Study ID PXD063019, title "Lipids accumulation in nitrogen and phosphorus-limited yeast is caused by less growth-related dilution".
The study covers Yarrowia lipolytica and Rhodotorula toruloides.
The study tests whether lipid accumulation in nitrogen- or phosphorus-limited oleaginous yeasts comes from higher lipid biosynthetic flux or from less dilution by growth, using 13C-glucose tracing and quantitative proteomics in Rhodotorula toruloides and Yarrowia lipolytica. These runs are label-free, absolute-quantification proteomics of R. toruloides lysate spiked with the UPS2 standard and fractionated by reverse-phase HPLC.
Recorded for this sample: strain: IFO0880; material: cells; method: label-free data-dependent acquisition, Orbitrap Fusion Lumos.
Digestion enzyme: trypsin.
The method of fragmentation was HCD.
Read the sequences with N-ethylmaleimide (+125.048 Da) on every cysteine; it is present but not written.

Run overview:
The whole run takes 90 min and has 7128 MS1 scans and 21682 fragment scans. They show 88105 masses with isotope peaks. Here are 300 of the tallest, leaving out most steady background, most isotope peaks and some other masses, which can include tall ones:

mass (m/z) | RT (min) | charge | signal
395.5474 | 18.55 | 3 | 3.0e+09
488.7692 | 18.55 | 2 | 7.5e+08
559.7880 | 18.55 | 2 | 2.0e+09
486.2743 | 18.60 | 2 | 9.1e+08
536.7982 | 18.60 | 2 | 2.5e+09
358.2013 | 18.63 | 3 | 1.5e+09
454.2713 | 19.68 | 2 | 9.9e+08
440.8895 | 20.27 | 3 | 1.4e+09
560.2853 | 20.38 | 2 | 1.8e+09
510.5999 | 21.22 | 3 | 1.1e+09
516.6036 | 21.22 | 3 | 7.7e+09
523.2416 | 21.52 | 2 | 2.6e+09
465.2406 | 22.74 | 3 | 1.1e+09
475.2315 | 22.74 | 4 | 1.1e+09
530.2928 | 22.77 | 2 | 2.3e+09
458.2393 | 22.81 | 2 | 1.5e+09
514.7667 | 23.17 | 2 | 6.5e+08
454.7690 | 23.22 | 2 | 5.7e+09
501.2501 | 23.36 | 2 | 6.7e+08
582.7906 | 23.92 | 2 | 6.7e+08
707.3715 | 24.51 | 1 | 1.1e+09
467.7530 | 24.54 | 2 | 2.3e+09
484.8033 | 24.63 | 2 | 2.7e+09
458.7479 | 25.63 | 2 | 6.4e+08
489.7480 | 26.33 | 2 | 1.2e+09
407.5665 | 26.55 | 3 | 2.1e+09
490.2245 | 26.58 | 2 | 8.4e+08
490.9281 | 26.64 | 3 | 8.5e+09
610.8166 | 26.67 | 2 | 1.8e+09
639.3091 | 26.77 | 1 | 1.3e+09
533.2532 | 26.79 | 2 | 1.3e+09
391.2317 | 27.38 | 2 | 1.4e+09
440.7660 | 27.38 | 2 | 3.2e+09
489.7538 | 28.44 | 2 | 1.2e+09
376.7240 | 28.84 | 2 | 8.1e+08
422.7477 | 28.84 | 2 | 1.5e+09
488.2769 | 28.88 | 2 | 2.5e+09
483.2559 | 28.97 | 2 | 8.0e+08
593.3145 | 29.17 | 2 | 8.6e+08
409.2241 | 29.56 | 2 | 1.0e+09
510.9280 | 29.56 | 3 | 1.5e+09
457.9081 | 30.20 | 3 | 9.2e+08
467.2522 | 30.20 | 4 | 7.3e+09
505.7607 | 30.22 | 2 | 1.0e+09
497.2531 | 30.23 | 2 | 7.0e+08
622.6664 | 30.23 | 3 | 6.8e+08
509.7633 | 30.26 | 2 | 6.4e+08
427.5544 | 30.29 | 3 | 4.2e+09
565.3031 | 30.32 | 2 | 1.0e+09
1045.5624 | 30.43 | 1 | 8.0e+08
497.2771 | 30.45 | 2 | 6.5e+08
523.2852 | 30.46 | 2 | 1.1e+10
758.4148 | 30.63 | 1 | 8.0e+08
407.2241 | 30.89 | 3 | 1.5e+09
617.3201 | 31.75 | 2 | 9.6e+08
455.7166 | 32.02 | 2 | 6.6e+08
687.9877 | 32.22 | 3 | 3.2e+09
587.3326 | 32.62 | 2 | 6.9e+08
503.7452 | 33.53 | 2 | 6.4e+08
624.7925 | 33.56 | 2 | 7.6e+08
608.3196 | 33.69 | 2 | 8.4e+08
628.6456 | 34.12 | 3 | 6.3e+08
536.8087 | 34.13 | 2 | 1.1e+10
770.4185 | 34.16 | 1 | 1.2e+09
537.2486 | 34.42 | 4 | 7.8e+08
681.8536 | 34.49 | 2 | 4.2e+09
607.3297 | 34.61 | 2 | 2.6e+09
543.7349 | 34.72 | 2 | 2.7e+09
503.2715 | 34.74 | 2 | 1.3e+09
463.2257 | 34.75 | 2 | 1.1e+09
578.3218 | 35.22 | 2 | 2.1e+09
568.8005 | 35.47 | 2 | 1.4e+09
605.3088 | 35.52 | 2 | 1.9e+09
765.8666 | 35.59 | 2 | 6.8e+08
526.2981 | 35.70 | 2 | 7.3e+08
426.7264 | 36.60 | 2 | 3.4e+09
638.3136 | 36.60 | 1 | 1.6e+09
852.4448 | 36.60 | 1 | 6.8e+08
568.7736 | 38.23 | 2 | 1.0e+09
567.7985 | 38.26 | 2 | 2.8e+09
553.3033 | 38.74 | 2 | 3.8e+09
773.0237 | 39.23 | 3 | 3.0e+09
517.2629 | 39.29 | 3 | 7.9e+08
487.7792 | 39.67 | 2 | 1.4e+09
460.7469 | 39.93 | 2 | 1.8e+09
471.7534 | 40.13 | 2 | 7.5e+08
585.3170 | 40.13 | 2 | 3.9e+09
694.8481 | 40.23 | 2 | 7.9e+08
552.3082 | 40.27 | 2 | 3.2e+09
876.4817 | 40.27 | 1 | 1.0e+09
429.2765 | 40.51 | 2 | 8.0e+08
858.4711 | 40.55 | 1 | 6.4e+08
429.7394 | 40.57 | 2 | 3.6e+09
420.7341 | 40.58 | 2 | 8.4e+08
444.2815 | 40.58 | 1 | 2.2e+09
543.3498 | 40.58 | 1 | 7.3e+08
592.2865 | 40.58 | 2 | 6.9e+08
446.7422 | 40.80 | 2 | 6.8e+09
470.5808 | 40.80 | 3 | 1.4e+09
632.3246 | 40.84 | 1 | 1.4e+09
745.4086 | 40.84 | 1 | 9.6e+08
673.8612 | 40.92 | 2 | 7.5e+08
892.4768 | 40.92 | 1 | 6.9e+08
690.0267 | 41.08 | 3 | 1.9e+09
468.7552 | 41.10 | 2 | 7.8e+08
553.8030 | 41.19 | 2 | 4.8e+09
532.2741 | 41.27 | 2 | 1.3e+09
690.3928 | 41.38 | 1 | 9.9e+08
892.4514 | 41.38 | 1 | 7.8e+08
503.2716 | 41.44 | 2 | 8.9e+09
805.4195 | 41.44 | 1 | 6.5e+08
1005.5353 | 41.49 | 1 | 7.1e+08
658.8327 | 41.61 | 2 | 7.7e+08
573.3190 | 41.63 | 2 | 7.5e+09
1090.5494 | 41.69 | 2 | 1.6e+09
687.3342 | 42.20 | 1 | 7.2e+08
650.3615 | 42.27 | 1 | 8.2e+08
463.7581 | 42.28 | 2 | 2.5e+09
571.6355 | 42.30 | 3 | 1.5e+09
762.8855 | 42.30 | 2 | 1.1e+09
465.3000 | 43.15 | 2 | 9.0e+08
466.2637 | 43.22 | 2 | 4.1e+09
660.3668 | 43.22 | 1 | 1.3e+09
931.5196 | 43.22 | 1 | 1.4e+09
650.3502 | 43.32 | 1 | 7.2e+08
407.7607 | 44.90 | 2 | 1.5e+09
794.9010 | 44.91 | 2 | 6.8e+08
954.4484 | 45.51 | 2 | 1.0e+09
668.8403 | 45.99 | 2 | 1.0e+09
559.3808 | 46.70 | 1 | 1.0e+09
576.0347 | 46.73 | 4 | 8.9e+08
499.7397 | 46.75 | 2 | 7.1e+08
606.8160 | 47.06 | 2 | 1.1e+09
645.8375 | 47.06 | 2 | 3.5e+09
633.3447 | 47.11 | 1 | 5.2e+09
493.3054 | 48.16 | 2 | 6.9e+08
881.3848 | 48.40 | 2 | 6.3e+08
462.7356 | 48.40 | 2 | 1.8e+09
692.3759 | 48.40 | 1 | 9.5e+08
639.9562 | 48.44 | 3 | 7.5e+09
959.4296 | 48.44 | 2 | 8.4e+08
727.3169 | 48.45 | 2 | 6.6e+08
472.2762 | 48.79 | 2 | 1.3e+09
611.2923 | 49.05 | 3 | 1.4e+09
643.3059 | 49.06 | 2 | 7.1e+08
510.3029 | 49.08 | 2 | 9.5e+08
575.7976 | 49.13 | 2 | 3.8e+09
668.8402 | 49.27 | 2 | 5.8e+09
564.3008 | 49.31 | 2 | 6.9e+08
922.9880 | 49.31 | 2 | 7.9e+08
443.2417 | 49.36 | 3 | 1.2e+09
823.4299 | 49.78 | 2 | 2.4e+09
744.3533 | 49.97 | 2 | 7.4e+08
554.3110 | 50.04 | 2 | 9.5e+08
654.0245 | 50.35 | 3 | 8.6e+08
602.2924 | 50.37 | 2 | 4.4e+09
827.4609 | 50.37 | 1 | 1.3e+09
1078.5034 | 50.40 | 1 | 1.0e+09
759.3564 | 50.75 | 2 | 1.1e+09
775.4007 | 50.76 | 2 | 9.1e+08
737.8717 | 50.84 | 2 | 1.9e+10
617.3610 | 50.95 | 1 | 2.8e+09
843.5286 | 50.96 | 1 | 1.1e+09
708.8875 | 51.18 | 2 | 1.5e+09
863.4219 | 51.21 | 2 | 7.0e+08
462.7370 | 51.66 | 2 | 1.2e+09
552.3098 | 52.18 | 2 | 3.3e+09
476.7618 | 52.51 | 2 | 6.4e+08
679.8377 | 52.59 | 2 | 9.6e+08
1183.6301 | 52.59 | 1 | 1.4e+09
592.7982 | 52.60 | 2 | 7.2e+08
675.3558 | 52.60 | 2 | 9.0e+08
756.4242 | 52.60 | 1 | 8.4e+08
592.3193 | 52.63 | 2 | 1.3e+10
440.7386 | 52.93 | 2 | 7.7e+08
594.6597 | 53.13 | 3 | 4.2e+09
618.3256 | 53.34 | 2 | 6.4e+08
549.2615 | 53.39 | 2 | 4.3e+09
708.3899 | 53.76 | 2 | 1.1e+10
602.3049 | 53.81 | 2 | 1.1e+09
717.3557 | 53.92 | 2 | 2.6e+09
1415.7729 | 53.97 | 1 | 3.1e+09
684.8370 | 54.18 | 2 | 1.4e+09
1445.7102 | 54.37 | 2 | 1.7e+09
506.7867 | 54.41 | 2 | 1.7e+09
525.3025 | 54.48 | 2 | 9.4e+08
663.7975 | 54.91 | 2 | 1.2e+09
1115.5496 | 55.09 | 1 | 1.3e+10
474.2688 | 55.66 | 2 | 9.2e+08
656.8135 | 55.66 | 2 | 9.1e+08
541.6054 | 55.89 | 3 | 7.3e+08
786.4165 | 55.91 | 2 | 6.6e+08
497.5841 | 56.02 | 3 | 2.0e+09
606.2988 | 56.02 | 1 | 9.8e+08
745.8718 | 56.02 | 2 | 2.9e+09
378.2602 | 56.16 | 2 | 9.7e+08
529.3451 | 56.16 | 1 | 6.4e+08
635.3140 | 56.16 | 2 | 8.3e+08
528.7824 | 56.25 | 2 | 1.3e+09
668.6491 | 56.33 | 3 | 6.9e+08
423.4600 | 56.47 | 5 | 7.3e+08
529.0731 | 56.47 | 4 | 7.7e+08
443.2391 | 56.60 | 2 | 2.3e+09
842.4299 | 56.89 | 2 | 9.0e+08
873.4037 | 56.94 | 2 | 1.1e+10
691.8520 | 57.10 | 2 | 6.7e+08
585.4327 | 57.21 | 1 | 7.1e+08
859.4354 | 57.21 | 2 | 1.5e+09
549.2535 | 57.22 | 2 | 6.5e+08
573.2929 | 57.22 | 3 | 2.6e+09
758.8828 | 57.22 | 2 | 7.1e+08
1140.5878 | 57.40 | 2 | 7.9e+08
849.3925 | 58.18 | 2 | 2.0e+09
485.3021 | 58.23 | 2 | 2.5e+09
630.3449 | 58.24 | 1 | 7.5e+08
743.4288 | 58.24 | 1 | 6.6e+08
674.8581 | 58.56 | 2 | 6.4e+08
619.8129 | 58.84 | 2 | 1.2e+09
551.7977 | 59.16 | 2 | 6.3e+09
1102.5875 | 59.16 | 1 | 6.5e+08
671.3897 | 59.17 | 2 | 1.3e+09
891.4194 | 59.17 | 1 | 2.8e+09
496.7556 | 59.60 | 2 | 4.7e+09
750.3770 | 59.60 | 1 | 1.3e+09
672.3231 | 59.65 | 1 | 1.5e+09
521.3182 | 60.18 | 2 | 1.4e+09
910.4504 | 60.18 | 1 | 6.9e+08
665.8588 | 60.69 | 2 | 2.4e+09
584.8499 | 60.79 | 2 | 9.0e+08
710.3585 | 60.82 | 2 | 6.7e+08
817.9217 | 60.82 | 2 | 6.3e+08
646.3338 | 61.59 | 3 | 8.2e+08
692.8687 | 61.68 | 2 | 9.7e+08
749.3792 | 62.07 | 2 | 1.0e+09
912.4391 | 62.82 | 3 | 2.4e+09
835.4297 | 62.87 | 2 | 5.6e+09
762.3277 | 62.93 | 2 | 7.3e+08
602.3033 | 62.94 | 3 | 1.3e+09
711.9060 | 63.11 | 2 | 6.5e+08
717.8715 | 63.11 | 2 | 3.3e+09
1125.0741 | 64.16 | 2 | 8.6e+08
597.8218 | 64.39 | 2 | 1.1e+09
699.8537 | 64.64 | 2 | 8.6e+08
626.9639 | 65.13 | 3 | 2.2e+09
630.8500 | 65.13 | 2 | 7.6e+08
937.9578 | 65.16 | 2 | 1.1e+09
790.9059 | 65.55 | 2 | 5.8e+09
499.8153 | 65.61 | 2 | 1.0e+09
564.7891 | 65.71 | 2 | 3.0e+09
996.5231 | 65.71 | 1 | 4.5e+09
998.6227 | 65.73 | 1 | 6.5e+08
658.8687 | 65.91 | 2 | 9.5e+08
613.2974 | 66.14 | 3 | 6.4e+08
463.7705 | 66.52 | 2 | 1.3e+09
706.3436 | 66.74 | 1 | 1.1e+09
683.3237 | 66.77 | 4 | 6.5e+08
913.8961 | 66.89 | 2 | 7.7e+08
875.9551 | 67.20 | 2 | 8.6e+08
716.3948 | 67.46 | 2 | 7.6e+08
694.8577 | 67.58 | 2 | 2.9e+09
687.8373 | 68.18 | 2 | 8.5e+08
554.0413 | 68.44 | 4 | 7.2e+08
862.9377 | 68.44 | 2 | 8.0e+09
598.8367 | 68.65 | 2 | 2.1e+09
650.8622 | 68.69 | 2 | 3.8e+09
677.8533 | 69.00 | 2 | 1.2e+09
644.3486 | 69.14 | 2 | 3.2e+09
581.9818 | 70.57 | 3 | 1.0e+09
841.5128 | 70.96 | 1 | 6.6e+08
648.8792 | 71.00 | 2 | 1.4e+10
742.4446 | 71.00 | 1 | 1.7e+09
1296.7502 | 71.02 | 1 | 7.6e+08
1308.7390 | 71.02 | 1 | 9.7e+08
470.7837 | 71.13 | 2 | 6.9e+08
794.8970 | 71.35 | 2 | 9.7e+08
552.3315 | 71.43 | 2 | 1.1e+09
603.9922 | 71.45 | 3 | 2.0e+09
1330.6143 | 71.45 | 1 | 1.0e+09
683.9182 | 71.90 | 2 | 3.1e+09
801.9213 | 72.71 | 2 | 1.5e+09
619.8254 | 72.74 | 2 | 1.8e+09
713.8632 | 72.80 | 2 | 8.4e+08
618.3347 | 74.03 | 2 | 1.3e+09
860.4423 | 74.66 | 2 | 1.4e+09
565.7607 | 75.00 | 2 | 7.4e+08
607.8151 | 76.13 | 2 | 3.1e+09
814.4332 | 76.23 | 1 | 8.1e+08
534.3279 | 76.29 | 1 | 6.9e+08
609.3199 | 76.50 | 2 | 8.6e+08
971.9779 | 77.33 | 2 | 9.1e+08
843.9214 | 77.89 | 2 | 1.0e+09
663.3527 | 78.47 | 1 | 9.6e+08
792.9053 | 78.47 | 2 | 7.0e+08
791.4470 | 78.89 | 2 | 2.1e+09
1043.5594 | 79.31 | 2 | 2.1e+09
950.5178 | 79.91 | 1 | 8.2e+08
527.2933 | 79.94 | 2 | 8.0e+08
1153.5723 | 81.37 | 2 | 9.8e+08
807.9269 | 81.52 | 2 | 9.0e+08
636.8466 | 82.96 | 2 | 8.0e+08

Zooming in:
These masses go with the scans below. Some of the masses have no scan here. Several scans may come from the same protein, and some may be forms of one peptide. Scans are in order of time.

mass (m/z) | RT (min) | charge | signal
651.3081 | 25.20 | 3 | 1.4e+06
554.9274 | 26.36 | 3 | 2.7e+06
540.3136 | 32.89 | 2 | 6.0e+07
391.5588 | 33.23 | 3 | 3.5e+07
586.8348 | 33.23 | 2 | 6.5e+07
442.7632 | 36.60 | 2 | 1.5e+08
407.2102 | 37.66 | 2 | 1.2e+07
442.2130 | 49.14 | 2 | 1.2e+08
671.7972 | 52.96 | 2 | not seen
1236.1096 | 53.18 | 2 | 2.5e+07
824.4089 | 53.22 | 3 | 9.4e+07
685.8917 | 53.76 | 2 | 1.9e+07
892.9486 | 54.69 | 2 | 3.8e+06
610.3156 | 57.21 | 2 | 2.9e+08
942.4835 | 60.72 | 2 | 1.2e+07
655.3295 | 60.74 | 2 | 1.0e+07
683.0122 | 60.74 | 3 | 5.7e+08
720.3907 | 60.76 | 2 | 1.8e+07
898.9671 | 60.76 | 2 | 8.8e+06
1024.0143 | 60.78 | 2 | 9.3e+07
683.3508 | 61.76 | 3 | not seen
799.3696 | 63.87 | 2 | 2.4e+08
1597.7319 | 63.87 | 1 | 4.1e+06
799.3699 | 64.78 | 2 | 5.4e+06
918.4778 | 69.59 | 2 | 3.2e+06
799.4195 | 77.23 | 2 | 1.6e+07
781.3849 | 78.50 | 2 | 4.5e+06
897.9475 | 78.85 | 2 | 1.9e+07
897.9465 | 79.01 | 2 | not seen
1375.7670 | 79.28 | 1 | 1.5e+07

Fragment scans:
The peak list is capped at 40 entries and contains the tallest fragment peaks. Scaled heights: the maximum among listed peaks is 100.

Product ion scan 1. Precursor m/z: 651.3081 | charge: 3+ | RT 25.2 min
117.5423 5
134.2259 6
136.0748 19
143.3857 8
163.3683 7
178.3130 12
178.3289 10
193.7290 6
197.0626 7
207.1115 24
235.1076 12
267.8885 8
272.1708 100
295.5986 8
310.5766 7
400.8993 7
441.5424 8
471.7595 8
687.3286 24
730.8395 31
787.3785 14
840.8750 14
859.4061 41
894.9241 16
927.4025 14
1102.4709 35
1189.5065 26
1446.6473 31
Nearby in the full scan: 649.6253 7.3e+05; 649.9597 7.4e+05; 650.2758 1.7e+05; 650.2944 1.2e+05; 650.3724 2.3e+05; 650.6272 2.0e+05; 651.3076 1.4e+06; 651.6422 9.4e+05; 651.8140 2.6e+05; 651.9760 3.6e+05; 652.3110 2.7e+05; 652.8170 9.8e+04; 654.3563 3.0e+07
ID: YAGSLSPSSSSSRNPSDPR
How sure: 90%
Annotation:
ion	m/z
y2	272.17
y13^2	687.33
y14^2	730.84
y15^2	787.38
y17^2	859.41
y18^2	894.92
b2	235.11
b17^2	840.88
a2	207.11
imm. Y	136.07

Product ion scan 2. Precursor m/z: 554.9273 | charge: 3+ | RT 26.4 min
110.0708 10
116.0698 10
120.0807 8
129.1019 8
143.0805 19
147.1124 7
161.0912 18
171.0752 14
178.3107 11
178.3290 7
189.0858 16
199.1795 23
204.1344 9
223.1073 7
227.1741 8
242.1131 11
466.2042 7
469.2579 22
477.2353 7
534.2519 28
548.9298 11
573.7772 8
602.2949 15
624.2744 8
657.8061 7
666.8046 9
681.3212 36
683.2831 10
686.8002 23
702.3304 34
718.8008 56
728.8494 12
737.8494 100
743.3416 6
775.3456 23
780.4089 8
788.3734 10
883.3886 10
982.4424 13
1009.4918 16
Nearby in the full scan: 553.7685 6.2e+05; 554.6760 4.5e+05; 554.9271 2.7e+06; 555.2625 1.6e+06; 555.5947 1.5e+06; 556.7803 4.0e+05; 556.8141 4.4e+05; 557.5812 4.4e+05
ID: STAAEGHGTAVFGSGEGK
How sure: 99%
Annotation:
ion	m/z
y1	147.11
y2	204.13
y5	477.24
y6	534.25
y7	681.32
y11	1009.49
y12^2	573.78
y13^2	602.29
y14^2	666.80
y15^2	702.33
y16^2	737.85
y17^2	788.37
b2	189.09
b10	883.39
y1-H2O	129.10
y14-H2O^2	657.81
y16-H2O^2	728.85
b2-H2O	171.08
b3-H2O	242.11
a2	161.09
precursor-H2O^3	548.93
int AA	143.08
imm. H	110.07
imm. F	120.08

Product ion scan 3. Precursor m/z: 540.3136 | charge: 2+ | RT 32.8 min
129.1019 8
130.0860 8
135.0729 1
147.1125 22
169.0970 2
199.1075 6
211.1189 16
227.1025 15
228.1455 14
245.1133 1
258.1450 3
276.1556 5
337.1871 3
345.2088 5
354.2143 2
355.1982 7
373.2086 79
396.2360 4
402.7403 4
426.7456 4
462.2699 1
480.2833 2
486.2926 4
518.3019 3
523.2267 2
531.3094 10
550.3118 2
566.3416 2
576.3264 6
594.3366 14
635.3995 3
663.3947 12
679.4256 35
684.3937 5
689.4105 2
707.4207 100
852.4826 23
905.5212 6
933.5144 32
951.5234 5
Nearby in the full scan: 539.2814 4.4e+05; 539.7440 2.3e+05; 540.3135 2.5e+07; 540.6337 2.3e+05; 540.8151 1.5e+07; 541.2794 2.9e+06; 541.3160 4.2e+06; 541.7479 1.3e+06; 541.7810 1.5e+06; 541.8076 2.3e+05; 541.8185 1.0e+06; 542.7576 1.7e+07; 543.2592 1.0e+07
ID: unassigned

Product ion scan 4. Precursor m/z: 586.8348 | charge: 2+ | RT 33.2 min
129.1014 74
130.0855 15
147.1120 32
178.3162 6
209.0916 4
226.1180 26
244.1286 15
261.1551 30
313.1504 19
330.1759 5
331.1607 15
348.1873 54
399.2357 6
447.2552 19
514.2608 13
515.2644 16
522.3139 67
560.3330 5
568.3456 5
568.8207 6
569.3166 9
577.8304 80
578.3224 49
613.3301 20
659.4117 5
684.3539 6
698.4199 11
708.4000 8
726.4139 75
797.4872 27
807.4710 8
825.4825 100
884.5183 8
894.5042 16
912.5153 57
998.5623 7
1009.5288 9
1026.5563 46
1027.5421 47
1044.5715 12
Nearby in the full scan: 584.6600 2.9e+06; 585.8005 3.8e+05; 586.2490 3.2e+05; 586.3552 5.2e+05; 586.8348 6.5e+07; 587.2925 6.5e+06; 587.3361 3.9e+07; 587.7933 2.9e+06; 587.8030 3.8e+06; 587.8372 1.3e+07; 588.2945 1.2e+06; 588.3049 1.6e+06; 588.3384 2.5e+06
ID: EIRDVIVSNK
How sure: 99%
Annotation:
ion	m/z
y1	147.11
y2	261.16
y3	348.19
y4	447.26
y6	659.41
y9^2	522.31
b3	399.24
b4	514.26
b5	613.33
b6	726.41
b7	825.48
b8	912.52
b9	1026.56
y1-H2O	129.10
y1-NH3	130.09
y2-NH3	244.13
y3-H2O	330.18
y3-NH3	331.16
b6-H2O	708.40
b7-H2O	807.47
b8-H2O	894.50
b9-NH3	1009.53
a6	698.42
a7	797.49
a8	884.52
a9	998.56
precursor-H2O^2	577.83
precursor-NH3^2	578.32

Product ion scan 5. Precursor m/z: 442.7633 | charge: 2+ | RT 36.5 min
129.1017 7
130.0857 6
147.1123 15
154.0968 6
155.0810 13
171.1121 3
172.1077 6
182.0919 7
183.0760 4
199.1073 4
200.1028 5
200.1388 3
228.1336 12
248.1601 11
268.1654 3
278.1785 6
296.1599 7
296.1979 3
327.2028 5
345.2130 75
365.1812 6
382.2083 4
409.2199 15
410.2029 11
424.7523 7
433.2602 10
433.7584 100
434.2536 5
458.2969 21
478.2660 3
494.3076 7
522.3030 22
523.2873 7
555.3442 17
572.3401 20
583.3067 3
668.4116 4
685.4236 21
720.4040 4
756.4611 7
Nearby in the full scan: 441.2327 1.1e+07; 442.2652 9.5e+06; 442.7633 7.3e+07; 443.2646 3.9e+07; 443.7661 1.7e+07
ID: QALNIPTK
How sure: 99%
Annotation:
ion	m/z
y1	147.11
y2	248.16
y3	345.21
y4	458.30
y5	572.34
y6	685.42
y7	756.46
b2	200.10
y1-H2O	129.10
y1-NH3	130.09
y3-H2O	327.20
b2-H2O	182.09
b2-NH3	183.08
b3-NH3	296.16
b4-H2O	409.22
b4-NH3	410.20
b5-H2O	522.30
b5-NH3	523.29
b7-H2O	720.40
a2	172.11
precursor-H2O^2	433.76
precursor-NH3^2	434.25
int PT-CO	171.11
int PT	199.11
int LN-CO	200.14
int LN	228.13

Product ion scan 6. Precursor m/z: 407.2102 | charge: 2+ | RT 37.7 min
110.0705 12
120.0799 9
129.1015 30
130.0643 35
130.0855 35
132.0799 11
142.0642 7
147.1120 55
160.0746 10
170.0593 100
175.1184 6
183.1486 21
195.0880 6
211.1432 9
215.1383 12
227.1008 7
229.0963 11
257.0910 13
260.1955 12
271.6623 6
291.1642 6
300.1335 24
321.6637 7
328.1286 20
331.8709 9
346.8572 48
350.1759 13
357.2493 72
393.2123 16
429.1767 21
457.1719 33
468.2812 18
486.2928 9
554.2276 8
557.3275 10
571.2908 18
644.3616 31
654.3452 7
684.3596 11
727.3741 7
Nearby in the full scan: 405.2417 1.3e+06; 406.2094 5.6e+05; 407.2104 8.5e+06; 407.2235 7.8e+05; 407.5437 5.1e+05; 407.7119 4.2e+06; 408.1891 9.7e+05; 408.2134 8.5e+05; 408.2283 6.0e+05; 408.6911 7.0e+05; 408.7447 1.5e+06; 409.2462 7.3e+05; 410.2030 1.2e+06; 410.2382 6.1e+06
ID: unknown

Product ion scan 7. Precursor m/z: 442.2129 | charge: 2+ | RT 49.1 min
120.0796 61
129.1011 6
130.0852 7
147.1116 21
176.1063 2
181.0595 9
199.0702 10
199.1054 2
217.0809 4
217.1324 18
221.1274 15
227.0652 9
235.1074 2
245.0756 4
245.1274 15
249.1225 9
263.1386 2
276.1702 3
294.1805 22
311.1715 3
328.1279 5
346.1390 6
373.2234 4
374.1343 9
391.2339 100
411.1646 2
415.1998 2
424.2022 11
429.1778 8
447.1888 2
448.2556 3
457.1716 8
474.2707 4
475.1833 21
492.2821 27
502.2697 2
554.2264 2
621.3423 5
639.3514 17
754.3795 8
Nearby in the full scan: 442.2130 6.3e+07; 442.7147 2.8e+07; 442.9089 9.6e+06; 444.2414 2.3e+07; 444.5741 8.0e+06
ID: EDFTPFK
How sure: 99%
Annotation:
ion	m/z
y1	147.11
y2	294.18
y3	391.23
y4	492.28
y5	639.35
y6	754.38
b2	245.08
y1-H2O	129.10
y1-NH3	130.09
y2-H2O	276.17
y3-H2O	373.22
y4-H2O	474.27
y5-H2O	621.34
y5-H2O^2	311.17
b2-H2O	227.07
b3-H2O	374.13
b4-H2O	475.18
a2	217.08
int PF-CO	217.13
int FT-CO	221.13
int PF	245.13
int FT	249.12
imm. F	120.08

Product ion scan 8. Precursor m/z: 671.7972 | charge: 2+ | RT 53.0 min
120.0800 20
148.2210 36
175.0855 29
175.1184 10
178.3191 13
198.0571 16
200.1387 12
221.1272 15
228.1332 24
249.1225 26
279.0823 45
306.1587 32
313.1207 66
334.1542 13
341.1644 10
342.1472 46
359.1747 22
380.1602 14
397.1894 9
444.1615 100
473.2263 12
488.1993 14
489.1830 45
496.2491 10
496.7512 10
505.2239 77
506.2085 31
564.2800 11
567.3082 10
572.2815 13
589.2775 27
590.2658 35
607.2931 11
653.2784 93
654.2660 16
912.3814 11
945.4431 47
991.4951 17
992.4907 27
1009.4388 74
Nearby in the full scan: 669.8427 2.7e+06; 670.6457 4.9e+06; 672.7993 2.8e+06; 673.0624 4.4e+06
ID: FWPDM(+15.99)YAGPSR
How sure: 90%
Annotation:
ion	m/z
y1	175.12
y8	912.38
y9	1009.44
y9^2	505.22
b2	334.15
y9-CH4SO	945.44
y9-CH4SO^2	473.23
a2	306.16
imm. F	120.08

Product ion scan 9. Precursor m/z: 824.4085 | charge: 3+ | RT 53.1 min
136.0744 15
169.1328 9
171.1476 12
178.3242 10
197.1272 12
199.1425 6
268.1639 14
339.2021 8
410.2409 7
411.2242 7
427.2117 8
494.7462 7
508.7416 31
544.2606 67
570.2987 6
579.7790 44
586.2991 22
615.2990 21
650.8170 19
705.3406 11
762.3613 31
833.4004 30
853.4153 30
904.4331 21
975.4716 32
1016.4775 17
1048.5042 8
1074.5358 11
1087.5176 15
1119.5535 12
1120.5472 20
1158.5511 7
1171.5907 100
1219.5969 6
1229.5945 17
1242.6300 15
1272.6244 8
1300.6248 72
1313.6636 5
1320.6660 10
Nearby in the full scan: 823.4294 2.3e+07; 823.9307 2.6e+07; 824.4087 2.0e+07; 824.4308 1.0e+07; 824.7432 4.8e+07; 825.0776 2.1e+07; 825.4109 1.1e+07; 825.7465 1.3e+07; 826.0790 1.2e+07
ID: DRLANPDAYAAAAPVAAAGGAAEETK
How sure: 99%
Annotation:
ion	m/z
y7	705.34
y8	762.36
y9	833.40
y10	904.43
y11	975.47
y12	1074.54
y13	1171.59
y13^2	586.30
y14	1242.63
y15	1313.66
b5	570.30
b8	853.42
b8^2	427.21
b9	1016.48
b9^2	508.74
b10	1087.52
b10^2	544.26
b11	1158.55
b11^2	579.78
b12	1229.59
b12^2	615.30
b13	1300.62
b13^2	650.82
a13	1272.62
int PV-CO	169.13
int PV	197.13
int APV	268.16
int AAPV	339.20
int PVAAA	410.24
imm. Y	136.07

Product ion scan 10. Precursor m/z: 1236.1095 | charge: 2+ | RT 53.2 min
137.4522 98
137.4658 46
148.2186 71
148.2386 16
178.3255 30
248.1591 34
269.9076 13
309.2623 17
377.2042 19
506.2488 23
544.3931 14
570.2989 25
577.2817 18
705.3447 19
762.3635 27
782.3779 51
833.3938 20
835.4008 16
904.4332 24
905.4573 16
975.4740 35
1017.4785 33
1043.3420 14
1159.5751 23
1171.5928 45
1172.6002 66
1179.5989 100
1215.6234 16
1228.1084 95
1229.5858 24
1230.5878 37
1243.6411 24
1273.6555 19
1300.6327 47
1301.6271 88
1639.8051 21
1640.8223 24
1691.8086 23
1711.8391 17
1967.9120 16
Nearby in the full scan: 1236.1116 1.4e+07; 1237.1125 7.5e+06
Same neutral mass as scan 9, at another charge and at about the same time. Shared peaks include that scan's b12, b13, y7, y8, y9, y10, y11 and y13.
ID: DRLANPDAYAAAAPVAAAGGAAEETK
How sure: 99%
Annotation:
ion	m/z
y2	248.16
y3	377.20
y4	506.25
y5	577.28
y7	705.34
y8	762.36
y9	833.39
y10	904.43
y11	975.47
y13	1171.59
b5	570.30
b7	782.38
b12	1229.59
b13	1300.63
b8-H2O	835.40

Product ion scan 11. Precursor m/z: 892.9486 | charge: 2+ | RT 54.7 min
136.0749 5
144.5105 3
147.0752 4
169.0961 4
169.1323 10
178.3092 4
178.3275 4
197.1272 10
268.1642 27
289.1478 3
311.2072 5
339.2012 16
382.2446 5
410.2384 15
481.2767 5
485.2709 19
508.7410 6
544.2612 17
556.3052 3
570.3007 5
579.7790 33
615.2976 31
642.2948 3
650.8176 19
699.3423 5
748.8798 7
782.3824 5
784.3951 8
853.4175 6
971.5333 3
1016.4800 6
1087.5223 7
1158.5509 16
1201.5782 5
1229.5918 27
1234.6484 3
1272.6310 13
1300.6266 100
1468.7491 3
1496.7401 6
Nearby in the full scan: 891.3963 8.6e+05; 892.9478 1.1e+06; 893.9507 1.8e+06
Relative to scan 9, this peptide measures about 686.32 Da lighter. The peaks in common include that scan's b10, b10^2, b11, b11^2, b12, b12^2, b13 and b13^2. Shifted by that mass: that scan's y9 to 147.08 (y2 here), y11 to 289.15 (y4 here), y13 to 485.27 (y6 here), y14 to 556.31 (y7 here).
ID: DRLANPDAYAAAAPVAAAG
How sure: 99%
Annotation:
ion	m/z
y2	147.08
y4	289.15
y6	485.27
y7	556.31
b5	570.30
b7	782.38
b8	853.42
b9	1016.48
b9^2	508.74
b10	1087.52
b10^2	544.26
b11	1158.55
b11^2	579.78
b12	1229.59
b12^2	615.30
b13	1300.63
b13^2	650.82
b14^2	699.34
b15	1496.74
b15^2	748.88
b16^2	784.40
b13-NH3^2	642.29
a13	1272.63
a15	1468.75
int AP	169.10
int PV-CO	169.13
int PV	197.13
int APV	268.16
int AAPV	339.20
int PVAAA	410.24
imm. Y	136.07

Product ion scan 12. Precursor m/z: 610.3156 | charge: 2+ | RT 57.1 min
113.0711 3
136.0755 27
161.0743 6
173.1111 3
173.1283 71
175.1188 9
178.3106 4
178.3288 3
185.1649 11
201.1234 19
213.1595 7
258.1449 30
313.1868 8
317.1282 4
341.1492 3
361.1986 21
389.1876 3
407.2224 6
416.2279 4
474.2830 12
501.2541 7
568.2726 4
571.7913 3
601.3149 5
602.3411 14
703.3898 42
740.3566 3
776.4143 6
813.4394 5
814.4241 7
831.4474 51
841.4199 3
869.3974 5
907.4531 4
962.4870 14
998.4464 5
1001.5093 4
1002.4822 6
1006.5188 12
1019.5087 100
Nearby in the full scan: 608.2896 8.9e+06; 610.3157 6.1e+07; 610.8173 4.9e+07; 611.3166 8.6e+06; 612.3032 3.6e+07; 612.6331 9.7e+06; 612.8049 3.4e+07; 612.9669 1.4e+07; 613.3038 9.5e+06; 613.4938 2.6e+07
ID: SLGMQTQIWR
How sure: 99%
Annotation:
ion	m/z
y1	175.12
y2	361.20
y3	474.28
y4	602.34
y5	703.39
y6	831.45
y6^2	416.23
y7	962.49
y8	1019.51
b2	201.12
b3	258.14
b4	389.19
y6-H2O	813.44
y6-NH3	814.42
y6-H2O^2	407.22
y8-NH3	1002.48
y8-H2O^2	501.25
b8-H2O	841.42
a2	173.13
precursor-H2O^2	601.31
int GMQ	317.13

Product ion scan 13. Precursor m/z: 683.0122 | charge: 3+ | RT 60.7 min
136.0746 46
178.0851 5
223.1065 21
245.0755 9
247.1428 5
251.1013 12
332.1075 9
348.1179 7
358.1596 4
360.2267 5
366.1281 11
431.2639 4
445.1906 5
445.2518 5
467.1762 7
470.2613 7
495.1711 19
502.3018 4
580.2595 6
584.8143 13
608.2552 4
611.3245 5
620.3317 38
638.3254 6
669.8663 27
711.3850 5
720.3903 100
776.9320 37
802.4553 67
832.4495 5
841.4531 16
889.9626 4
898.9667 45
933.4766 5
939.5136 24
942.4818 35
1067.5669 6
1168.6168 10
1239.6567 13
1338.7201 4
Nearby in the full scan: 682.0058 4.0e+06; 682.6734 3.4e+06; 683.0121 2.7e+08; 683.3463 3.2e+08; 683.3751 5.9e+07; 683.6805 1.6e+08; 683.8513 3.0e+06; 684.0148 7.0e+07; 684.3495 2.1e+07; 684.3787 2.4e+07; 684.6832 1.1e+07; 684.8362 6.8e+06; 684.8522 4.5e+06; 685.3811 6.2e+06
ID: YSDEITVATQHPFLAAAGR
How sure: 99%
Annotation:
ion	m/z
y5	445.25
y8	802.46
y9	939.51
y9^2	470.26
y10	1067.57
y11	1168.62
y11^2	584.81
y12	1239.66
y12^2	620.33
y13	1338.72
y13^2	669.87
y14^2	720.39
y15^2	776.93
y16^2	841.45
y17^2	898.97
y18^2	942.48
b2	251.10
b3	366.13
b4	495.17
b5	608.26
y12-H2O^2	611.32
y14-H2O^2	711.39
y16-H2O^2	832.45
y17-H2O^2	889.96
y18-H2O^2	933.48
b3-H2O	348.12
a2	223.11
a4	467.18
a5	580.26
int DE	245.08
int SDE	332.11
int DEI	358.16
int SDEI	445.19
imm. Y	136.07

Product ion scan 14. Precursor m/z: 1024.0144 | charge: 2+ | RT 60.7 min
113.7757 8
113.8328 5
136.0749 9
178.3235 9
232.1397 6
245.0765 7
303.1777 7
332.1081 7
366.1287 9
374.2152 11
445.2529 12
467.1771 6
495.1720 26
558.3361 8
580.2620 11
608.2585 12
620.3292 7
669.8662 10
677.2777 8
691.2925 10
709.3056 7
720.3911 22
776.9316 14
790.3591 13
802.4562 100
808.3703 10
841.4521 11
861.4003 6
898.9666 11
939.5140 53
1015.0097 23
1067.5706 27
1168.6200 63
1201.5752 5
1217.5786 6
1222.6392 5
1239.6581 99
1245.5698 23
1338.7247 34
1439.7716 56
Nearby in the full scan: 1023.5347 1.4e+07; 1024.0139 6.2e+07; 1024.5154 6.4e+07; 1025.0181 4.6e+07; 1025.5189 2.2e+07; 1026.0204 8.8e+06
The same neutral mass as scan 13, in a different charge state and at about the same time. Recurring here: scan 13's y12, y12^2, y13, y13^2, y14^2, y15^2, y16^2 and y17^2.
ID: YSDEITVATQHPFLAAAGR
How sure: 99%
Annotation:
ion	m/z
y2	232.14
y3	303.18
y4	374.22
y5	445.25
y6	558.34
y8	802.46
y9	939.51
y10	1067.57
y11	1168.62
y12	1239.66
y12^2	620.33
y13	1338.72
y13^2	669.87
y14	1439.77
y14^2	720.39
y15^2	776.93
y16^2	841.45
y17^2	898.97
b3	366.13
b4	495.17
b5	608.26
b6	709.31
b7	808.37
b11	1245.57
y12-NH3	1222.64
b6-H2O	691.29
b7-H2O	790.36
b8-H2O	861.40
a4	467.18
a5	580.26
a11	1217.58
precursor-H2O^2	1015.01
int DE	245.08
int SDE	332.11
imm. Y	136.07

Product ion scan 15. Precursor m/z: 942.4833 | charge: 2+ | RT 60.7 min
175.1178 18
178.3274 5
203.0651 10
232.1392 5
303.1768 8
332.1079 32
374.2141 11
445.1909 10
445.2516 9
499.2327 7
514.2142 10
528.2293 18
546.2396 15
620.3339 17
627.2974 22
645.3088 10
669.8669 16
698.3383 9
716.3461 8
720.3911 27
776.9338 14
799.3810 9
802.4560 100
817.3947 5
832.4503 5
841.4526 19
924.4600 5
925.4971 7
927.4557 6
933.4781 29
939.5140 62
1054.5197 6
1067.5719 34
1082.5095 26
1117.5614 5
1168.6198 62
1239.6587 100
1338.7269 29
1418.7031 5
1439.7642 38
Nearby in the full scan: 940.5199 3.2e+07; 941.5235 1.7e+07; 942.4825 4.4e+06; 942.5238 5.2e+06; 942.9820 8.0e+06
Against scan 14, the neutral mass is about 163.06 Da lighter. The peaks in common include that scan's y12, y12^2, y13, y13^2, y14, y14^2, y15^2 and y16^2. Shifted by that mass: scan 14's b3 to 203.07 (b2 here), b4 to 332.11 (b3 here), b5 to 445.19 (b4 here), b6 to 546.24 (b5 here), b7 to 645.31 (b6 here).
ID: SDEITVATQHPFLAAAGR
How sure: 99%
Annotation:
ion	m/z
y1	175.12
y2	232.14
y3	303.18
y4	374.21
y5	445.25
y8	802.46
y9	939.51
y10	1067.57
y11	1168.62
y12	1239.66
y12^2	620.33
y13	1338.73
y13^2	669.87
y14	1439.76
y14^2	720.39
y15^2	776.93
y16^2	841.45
b2	203.07
b3	332.11
b4	445.19
b5	546.24
b6	645.31
b7	716.35
b8	817.39
b10	1082.51
y16-H2O^2	832.45
b5-H2O	528.23
b6-H2O	627.30
b7-H2O	698.34
b8-H2O	799.38
a10	1054.52
precursor-H2O^2	933.48

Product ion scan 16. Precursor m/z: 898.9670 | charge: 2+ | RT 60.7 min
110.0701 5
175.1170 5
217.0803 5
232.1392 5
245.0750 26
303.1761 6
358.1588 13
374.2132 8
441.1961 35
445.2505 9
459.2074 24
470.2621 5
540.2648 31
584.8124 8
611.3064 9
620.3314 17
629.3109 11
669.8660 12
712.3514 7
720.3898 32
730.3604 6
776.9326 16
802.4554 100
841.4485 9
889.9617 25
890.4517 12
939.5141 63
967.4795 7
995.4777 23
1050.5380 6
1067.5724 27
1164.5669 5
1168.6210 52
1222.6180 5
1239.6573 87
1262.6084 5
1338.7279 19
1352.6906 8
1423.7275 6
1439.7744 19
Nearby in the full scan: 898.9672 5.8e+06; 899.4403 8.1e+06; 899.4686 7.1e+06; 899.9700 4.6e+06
Against scan 15, this peptide measures about 87.03 Da lighter. Shared peaks include that scan's y12, y12^2, y13, y13^2, y14, y14^2, y15^2 and y16^2. Shifted by that mass: that scan's b3 to 245.08 (b2 here), b4 to 358.16 (b3 here), b5 to 459.21 (b4 here), b7 to 629.31 (b6 here), b8 to 730.36 (b7 here).
ID: DEITVATQHPFLAAAGR
How sure: 99%
Annotation:
ion	m/z
y1	175.12
y2	232.14
y3	303.18
y4	374.21
y5	445.25
y8	802.46
y9	939.51
y9^2	470.26
y10	1067.57
y11	1168.62
y11^2	584.81
y12	1239.66
y12^2	620.33
y13	1338.73
y13^2	669.87
y14	1439.77
y14^2	720.39
y15^2	776.93
y16^2	841.45
b2	245.08
b3	358.16
b4	459.21
b6	629.31
b7	730.36
b9	995.48
b12	1352.69
b13	1423.73
y10-NH3	1050.54
y12-NH3	1222.62
b4-H2O	441.20
b5-H2O	540.26
b6-H2O	611.31
a2	217.08
a9	967.48
precursor-H2O^2	889.96
precursor-NH3^2	890.45
imm. H	110.07

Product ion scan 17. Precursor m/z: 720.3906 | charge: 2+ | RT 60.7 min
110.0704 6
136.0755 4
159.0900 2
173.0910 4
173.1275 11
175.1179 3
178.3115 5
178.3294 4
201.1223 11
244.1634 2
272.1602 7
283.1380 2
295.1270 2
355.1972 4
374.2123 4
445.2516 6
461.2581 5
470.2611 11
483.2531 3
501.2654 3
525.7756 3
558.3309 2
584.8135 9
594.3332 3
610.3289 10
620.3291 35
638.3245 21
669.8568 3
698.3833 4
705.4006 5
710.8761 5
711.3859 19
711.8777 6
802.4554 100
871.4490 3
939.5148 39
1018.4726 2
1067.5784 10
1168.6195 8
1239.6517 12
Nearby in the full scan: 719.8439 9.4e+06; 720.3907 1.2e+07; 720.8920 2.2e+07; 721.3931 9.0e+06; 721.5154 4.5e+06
Against scan 16, the neutral mass is about 357.15 Da lighter. The two peak together, so the shorter may have broken off the longer in the ion source. Recurring here: that scan's y9, y9^2, y10, y11, y11^2, y12, y12^2 and y13^2. Shifted by that mass: scan 16's b6 to 272.16 (b3 here), b9 to 638.32 (b6 here).
ID: TVATQHPFLAAAGR
How sure: 99%
Annotation:
ion	m/z
y1	175.12
y4	374.21
y5	445.25
y6	558.33
y7	705.40
y8	802.46
y9	939.51
y9^2	470.26
y10	1067.58
y11	1168.62
y11^2	584.81
y12	1239.65
y12^2	620.33
y13^2	669.86
b2	201.12
b3	272.16
b5	501.27
b6	638.32
y10-NH3^2	525.78
b4-H2O	355.20
b5-H2O	483.25
a2	173.13
a3	244.16
a6	610.33
precursor-H2O^2	711.39
precursor-NH3^2	711.88
int AT	173.09
imm. H	110.07

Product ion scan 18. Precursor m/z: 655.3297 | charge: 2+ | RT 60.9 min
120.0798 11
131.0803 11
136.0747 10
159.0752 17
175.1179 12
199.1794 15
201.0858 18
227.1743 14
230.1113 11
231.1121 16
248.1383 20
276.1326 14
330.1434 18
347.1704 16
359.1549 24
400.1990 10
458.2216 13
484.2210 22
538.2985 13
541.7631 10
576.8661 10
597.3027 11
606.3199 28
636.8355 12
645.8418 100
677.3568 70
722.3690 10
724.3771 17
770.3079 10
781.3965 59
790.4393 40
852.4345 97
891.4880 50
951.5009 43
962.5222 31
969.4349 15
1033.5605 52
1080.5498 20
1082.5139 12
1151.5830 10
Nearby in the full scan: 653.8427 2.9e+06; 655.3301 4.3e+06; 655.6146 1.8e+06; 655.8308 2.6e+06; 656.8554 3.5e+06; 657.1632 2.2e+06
ID: SAAEVAGWYLSR
How sure: 99%
Annotation:
ion	m/z
y1	175.12
y4	538.30
y5	724.38
y6	781.40
y7	852.43
y8	951.50
y9	1080.55
y10	1151.58
b2	159.08
b3	230.11
b4	359.15
b5	458.22
a2	131.08
imm. Y	136.07

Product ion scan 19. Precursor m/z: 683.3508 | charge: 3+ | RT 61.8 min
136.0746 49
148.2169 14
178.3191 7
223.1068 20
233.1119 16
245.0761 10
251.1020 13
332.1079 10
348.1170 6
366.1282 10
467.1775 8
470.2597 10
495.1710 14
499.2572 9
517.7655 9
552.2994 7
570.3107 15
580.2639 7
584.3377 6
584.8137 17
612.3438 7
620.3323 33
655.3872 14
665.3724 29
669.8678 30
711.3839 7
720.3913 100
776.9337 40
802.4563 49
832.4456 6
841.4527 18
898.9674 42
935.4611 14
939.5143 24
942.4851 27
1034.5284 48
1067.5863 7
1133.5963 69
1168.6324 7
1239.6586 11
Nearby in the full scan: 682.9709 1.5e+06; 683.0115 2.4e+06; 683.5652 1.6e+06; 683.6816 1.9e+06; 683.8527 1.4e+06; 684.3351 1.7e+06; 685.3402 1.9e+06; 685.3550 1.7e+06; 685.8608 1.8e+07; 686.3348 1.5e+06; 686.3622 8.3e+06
ID: YSDEITVATQHPFLAAAGR picked at isotope +1
How sure: 90%
Annotation:
ion	m/z
y8	802.46
y9	939.51
y9^2	470.26
y11^2	584.81
y12	1239.66
y12^2	620.33
y13^2	669.87
y14^2	720.39
y15^2	776.93
y16^2	841.45
y17^2	898.97
y18^2	942.49
b2	251.10
b3	366.13
b4	495.17
y14-H2O^2	711.38
y16-H2O^2	832.45
b3-H2O	348.12
a2	223.11
a4	467.18
int DE	245.08
int SDE	332.11
imm. Y	136.07

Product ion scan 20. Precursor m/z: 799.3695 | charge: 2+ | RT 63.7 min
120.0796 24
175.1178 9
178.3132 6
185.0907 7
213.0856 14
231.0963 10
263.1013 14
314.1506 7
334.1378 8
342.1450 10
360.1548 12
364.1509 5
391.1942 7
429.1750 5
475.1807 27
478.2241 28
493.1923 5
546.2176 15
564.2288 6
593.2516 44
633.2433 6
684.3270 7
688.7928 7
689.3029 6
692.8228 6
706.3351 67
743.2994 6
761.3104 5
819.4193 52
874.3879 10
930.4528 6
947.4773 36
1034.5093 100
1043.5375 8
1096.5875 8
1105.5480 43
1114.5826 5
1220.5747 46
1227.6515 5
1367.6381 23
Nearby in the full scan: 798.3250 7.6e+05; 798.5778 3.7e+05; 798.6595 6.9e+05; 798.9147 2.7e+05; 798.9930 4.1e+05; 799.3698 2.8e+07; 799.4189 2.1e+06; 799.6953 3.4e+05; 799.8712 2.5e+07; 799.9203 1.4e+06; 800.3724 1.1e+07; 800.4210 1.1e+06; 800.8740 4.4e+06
ID: ETFDASQLLDSSER
How sure: 99%
Annotation:
ion	m/z
y1	175.12
y3	391.19
y4	478.22
y5	593.25
y6	706.34
y7	819.42
y8	947.48
y9	1034.51
y10	1105.55
y11	1220.57
y12	1367.64
y12^2	684.33
b2	231.10
b4	493.19
b5	564.23
y6-NH3	689.30
y8-NH3	930.45
b2-H2O	213.09
b3-H2O	360.15
b4-H2O	475.18
b5-H2O	546.22
b7-H2O	761.31
b8-H2O	874.39
int FD	263.10
int FDA	334.14
int TFD	364.15
imm. F	120.08

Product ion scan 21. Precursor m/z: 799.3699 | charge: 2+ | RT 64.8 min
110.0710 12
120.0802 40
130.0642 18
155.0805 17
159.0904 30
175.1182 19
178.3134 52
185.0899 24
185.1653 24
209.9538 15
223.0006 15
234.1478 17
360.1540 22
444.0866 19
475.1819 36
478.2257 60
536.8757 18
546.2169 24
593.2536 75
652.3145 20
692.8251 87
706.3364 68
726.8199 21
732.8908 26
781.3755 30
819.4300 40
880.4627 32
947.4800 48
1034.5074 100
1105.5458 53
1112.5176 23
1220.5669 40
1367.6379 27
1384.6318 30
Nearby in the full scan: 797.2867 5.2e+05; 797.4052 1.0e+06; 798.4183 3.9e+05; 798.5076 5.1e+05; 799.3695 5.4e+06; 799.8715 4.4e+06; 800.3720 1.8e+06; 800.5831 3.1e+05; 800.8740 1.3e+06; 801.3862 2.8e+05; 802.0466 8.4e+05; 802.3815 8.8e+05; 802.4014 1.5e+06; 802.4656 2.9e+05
The same precursor as scan 20. The peaks in common include scan 20's y5, y6, y7, y8, y9, y10, y11 and y12.
ID: ETFDASQLLDSSER
How sure: 99%
Annotation:
ion	m/z
y1	175.12
y4	478.23
y5	593.25
y6	706.34
y7	819.43
y8	947.48
y9	1034.51
y10	1105.55
y11	1220.57
y12	1367.64
b3-H2O	360.15
b4-H2O	475.18
b5-H2O	546.22
imm. F	120.08

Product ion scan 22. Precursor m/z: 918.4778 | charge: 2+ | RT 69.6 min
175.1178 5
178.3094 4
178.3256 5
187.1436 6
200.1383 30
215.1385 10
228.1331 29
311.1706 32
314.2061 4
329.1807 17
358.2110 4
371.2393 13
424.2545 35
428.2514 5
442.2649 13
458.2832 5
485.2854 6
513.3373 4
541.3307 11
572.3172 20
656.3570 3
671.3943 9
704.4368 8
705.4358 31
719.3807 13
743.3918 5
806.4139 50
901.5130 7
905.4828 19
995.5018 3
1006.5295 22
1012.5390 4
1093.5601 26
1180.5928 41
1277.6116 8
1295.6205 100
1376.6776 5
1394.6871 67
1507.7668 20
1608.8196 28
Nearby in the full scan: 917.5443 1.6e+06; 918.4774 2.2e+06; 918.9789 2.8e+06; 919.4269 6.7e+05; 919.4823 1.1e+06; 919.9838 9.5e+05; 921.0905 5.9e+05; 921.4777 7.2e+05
ID: NITLVDSSTVSFSNPVR
How sure: 99%
Annotation:
ion	m/z
y1	175.12
y3	371.24
y4	485.29
y5	572.32
y6	719.38
y7	806.41
y8	905.48
y9	1006.53
y10	1093.56
y11	1180.59
y12	1295.62
y13	1394.69
y14	1507.77
y15	1608.82
b2	228.13
b3	329.18
b4	442.26
b5	541.33
b6	656.36
b7	743.39
y12-H2O	1277.61
y13-H2O	1376.68
b3-H2O	311.17
b4-H2O	424.25
a2	200.14
a5	513.34
int IT-CO	187.14
int IT	215.14
int TLV	314.21

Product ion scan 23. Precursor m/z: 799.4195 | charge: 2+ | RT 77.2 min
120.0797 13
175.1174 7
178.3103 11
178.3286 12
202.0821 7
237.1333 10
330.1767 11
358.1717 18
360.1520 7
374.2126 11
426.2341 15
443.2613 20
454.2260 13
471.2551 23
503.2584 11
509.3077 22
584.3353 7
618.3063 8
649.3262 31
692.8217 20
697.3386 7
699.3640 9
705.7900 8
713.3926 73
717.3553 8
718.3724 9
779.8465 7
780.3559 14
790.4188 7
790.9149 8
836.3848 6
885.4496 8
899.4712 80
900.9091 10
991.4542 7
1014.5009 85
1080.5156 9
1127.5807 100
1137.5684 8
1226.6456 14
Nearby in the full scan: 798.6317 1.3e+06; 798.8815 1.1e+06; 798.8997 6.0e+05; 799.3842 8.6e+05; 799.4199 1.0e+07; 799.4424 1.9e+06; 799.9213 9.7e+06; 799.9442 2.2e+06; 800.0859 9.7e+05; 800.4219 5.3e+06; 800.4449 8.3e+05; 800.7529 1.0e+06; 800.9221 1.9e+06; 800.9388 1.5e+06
ID: IGSNVLDWPLEAQR
How sure: 99%
Annotation:
ion	m/z
y1	175.12
y3	374.21
y4	503.26
y6	713.39
y7	899.47
y8	1014.50
y9	1127.58
y10	1226.65
b5	471.26
b6	584.34
b7	699.36
b8	885.45
b5-NH3	454.23
a5	443.26
precursor-H2O^2	790.42
precursor-NH3^2	790.91
int SN	202.08
int GSNV	358.17

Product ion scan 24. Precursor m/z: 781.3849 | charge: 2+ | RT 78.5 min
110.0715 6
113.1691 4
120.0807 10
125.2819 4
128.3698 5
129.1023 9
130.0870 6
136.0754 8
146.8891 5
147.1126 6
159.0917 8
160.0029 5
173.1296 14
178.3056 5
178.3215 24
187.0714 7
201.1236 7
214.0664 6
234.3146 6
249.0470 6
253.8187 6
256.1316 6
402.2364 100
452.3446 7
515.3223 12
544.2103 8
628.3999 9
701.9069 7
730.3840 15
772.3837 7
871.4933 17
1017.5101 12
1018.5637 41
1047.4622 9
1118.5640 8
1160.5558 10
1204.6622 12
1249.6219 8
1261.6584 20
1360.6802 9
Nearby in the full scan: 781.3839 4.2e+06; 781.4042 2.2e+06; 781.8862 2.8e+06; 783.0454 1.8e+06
ID: GGGEGWFNEIIPSAK
How sure: 99%
Annotation:
ion	m/z
y1	147.11
y4	402.24
y5	515.32
y6	628.40
y8	871.49
y9	1018.56
y11	1261.66
b6	544.21
b10	1047.46
b11	1160.56
y1-H2O	129.10
y1-NH3	130.09
y2-NH3	201.12
precursor-H2O^2	772.38
int GE	187.07
int PSA	256.13
imm. F	120.08
imm. W	159.09

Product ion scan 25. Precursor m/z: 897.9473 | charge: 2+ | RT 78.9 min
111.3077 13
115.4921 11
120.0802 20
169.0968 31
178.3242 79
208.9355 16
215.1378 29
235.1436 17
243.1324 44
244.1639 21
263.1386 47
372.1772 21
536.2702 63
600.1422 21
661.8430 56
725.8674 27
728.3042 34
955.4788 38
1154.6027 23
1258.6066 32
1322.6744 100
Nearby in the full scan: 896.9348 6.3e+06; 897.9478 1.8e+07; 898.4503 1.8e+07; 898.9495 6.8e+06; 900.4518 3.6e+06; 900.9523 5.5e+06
ID: LEETPAAQALAEYFNK
How sure: 90%
Annotation:
ion	m/z
y8	955.48
y10	1154.60
y12	1322.67
y12^2	661.84
b2	243.13
b3	372.18
a2	215.14
int PA	169.10
imm. F	120.08

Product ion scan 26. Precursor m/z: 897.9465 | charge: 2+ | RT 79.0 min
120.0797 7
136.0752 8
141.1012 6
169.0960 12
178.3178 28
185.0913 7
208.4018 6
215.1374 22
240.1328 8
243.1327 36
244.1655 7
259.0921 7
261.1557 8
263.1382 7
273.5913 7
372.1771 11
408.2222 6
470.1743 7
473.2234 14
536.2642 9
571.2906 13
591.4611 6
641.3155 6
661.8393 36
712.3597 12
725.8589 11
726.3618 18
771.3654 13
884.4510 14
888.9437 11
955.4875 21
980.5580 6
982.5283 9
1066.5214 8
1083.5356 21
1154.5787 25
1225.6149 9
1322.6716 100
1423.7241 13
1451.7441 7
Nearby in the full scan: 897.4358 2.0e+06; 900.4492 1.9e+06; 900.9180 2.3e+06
Same precursor as scan 25 and at about the same time. Shared peaks include that scan's b2, b3, y8, y10, y12 and y12^2.
ID: LEETPAAQALAEYFNK
How sure: 99%
Annotation:
ion	m/z
y2	261.16
y3	408.22
y4	571.29
y6	771.37
y7	884.45
y8	955.49
y9	1083.54
y10	1154.58
y11	1225.61
y12	1322.67
y12^2	661.84
y13	1423.72
b2	243.13
b3	372.18
b4	473.22
b6	641.32
b7	712.36
y9-NH3	1066.52
a2	215.14
precursor-H2O^2	888.94
int PA-CO	141.10
int PA	169.10
int PAA	240.13
int EE	259.09
imm. F	120.08
imm. Y	136.08

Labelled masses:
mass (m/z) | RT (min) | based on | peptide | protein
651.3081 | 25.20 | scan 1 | YAGSLSPSSSSSRNPSDPR | BY PROTMAP: gi|472586161|gb|EMS23689.1| transcription regulator PAB1642 [Rhodosporidium toruloides NP11] gi|647397753|emb|CDR40989.1| RHTO0S05e10440g1_1 [Rhodosporidium toruloides] (A0A0K3CMT9)
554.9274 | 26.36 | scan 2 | STAAEGHGTAVFGSGEGK | glutamate-5-semialdehyde dehydrogenase (A0A0K3CIN0)
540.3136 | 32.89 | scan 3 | not assigned | -
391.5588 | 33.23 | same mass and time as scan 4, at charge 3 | EIRDVIVSNK | Large ribosomal subunit protein uL10 (A0A0K3C9A2)
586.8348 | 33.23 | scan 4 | EIRDVIVSNK | Large ribosomal subunit protein uL10 (A0A0K3C9A2)
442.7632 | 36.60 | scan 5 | QALNIPTK | Large ribosomal subunit protein uL10 (A0A0K3C9A2)
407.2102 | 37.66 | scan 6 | not assigned | -
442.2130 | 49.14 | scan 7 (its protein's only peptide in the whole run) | EDFTPFK | BY PROTMAP: gi|472587559|gb|EMS25055.1| Pab1 binding protein [Rhodosporidium toruloides NP11] gi|647398607|emb|CDR42659.1| RHTO0S07e02674g1_1 [Rhodosporidium toruloides] (A0A0K3CH13) (rests on one peptide)
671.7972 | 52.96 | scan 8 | FWPDM(+15.99)YAGPSR | BY PROTMAP: gi|472586161|gb|EMS23689.1| transcription regulator PAB1642 [Rhodosporidium toruloides NP11] gi|647397753|emb|CDR40989.1| RHTO0S05e10440g1_1 [Rhodosporidium toruloides] (A0A0K3CMT9)
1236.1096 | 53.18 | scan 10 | DRLANPDAYAAAAPVAAAGGAAEETK | Large ribosomal subunit protein uL10 (A0A0K3C9A2)
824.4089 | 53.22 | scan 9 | DRLANPDAYAAAAPVAAAGGAAEETK | Large ribosomal subunit protein uL10 (A0A0K3C9A2)
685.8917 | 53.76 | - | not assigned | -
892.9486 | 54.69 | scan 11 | DRLANPDAYAAAAPVAAAG | Large ribosomal subunit protein uL10 (A0A0K3C9A2)
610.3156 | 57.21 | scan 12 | SLGMQTQIWR | chitin deacetylase (A0A061B737)
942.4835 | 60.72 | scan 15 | SDEITVATQHPFLAAAGR | BY PROTMAP: gi|472586161|gb|EMS23689.1| transcription regulator PAB1642 [Rhodosporidium toruloides NP11] gi|647397753|emb|CDR40989.1| RHTO0S05e10440g1_1 [Rhodosporidium toruloides] (A0A0K3CMT9)
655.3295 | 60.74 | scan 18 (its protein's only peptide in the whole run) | SAAEVAGWYLSR | Secretory pathway protein Sec39-domain containing protein (A0A2T0AG03) (rests on one peptide)
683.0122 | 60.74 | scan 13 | YSDEITVATQHPFLAAAGR | BY PROTMAP: gi|472586161|gb|EMS23689.1| transcription regulator PAB1642 [Rhodosporidium toruloides NP11] gi|647397753|emb|CDR40989.1| RHTO0S05e10440g1_1 [Rhodosporidium toruloides] (A0A0K3CMT9)
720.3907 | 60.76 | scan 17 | TVATQHPFLAAAGR | BY PROTMAP: gi|472586161|gb|EMS23689.1| transcription regulator PAB1642 [Rhodosporidium toruloides NP11] gi|647397753|emb|CDR40989.1| RHTO0S05e10440g1_1 [Rhodosporidium toruloides] (A0A0K3CMT9)
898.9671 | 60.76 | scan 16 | DEITVATQHPFLAAAGR | BY PROTMAP: gi|472586161|gb|EMS23689.1| transcription regulator PAB1642 [Rhodosporidium toruloides NP11] gi|647397753|emb|CDR40989.1| RHTO0S05e10440g1_1 [Rhodosporidium toruloides] (A0A0K3CMT9)
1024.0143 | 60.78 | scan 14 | YSDEITVATQHPFLAAAGR | BY PROTMAP: gi|472586161|gb|EMS23689.1| transcription regulator PAB1642 [Rhodosporidium toruloides NP11] gi|647397753|emb|CDR40989.1| RHTO0S05e10440g1_1 [Rhodosporidium toruloides] (A0A0K3CMT9)
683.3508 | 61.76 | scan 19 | YSDEITVATQHPFLAAAGR picked at isotope +1 | BY PROTMAP: gi|472586161|gb|EMS23689.1| transcription regulator PAB1642 [Rhodosporidium toruloides NP11] gi|647397753|emb|CDR40989.1| RHTO0S05e10440g1_1 [Rhodosporidium toruloides] (A0A0K3CMT9)
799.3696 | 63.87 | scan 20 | ETFDASQLLDSSER | glutamate-5-semialdehyde dehydrogenase (A0A0K3CIN0)
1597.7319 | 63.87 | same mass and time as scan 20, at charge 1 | ETFDASQLLDSSER | glutamate-5-semialdehyde dehydrogenase (A0A0K3CIN0)
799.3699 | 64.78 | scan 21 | ETFDASQLLDSSER | glutamate-5-semialdehyde dehydrogenase (A0A0K3CIN0)
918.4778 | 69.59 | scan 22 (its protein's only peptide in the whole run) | NITLVDSSTVSFSNPVR | Ubiquitin-like modifier-activating enzyme ATG7 (A0A0K3CW82) (rests on one peptide)
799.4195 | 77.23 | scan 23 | IGSNVLDWPLEAQR | chitin deacetylase (A0A061B737)
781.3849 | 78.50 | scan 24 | GGGEGWFNEIIPSAK | BY PROTMAP: gi|472585715|gb|EMS23266.1| zinc finger, C2H2-type transcription factor [Rhodosporidium toruloides NP11] gi|647400597|emb|CDR46214.1| RHTO0S12e01662g1_1 [Rhodosporidium toruloides] (A0A0K3CU97)
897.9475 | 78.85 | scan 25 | LEETPAAQALAEYFNK | BY PROTMAP: gi|472585715|gb|EMS23266.1| zinc finger, C2H2-type transcription factor [Rhodosporidium toruloides NP11] gi|647400597|emb|CDR46214.1| RHTO0S12e01662g1_1 [Rhodosporidium toruloides] (A0A0K3CU97)
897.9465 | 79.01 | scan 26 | LEETPAAQALAEYFNK | BY PROTMAP: gi|472585715|gb|EMS23266.1| zinc finger, C2H2-type transcription factor [Rhodosporidium toruloides NP11] gi|647400597|emb|CDR46214.1| RHTO0S12e01662g1_1 [Rhodosporidium toruloides] (A0A0K3CU97)
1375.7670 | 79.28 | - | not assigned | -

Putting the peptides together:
- Scans 1, 8, 13, 14, 15, 16, 17 and 19: 6 peptides of BY PROTMAP: gi|472586161|gb|EMS23689.1| transcription regulator PAB1642 [Rhodosporidium toruloides NP11] gi|647397753|emb|CDR40989.1| RHTO0S05e10440g1_1 [Rhodosporidium toruloides] (FGENESH: predicted gene_12.294, A0A0K3CMT9). These scans cover residues 12-30, 172-190 and 247-257 of its 301 residues.
- Scans 2, 20 and 21: 2 peptides of glutamate-5-semialdehyde dehydrogenase (FGENESH: predicted gene_8.504, A0A0K3CIN0). These scans cover residues 19-32 and 430-447 of its 462 residues.
- Scans 4, 5, 9, 10 and 11: 4 peptides of Large ribosomal subunit protein uL10 (FGENESH: predicted gene_2.252, A0A0K3C9A2). These scans cover residues 95-104, 137-144 and 265-290 of its 347 residues.
- Scans 12 and 23: 2 peptides of chitin deacetylase (RHTO0S_10e06612g, A0A061B737). These scans cover residues 214-227 and 292-301 of its 482 residues.
- Scans 24, 25 and 26: 2 peptides of BY PROTMAP: gi|472585715|gb|EMS23266.1| zinc finger, C2H2-type transcription factor [Rhodosporidium toruloides NP11] gi|647400597|emb|CDR46214.1| RHTO0S12e01662g1_1 [Rhodosporidium toruloides] (FGENESH: predicted gene_14.217, A0A0K3CU97). These scans cover residues 391-406 and 779-793 of its 883 residues.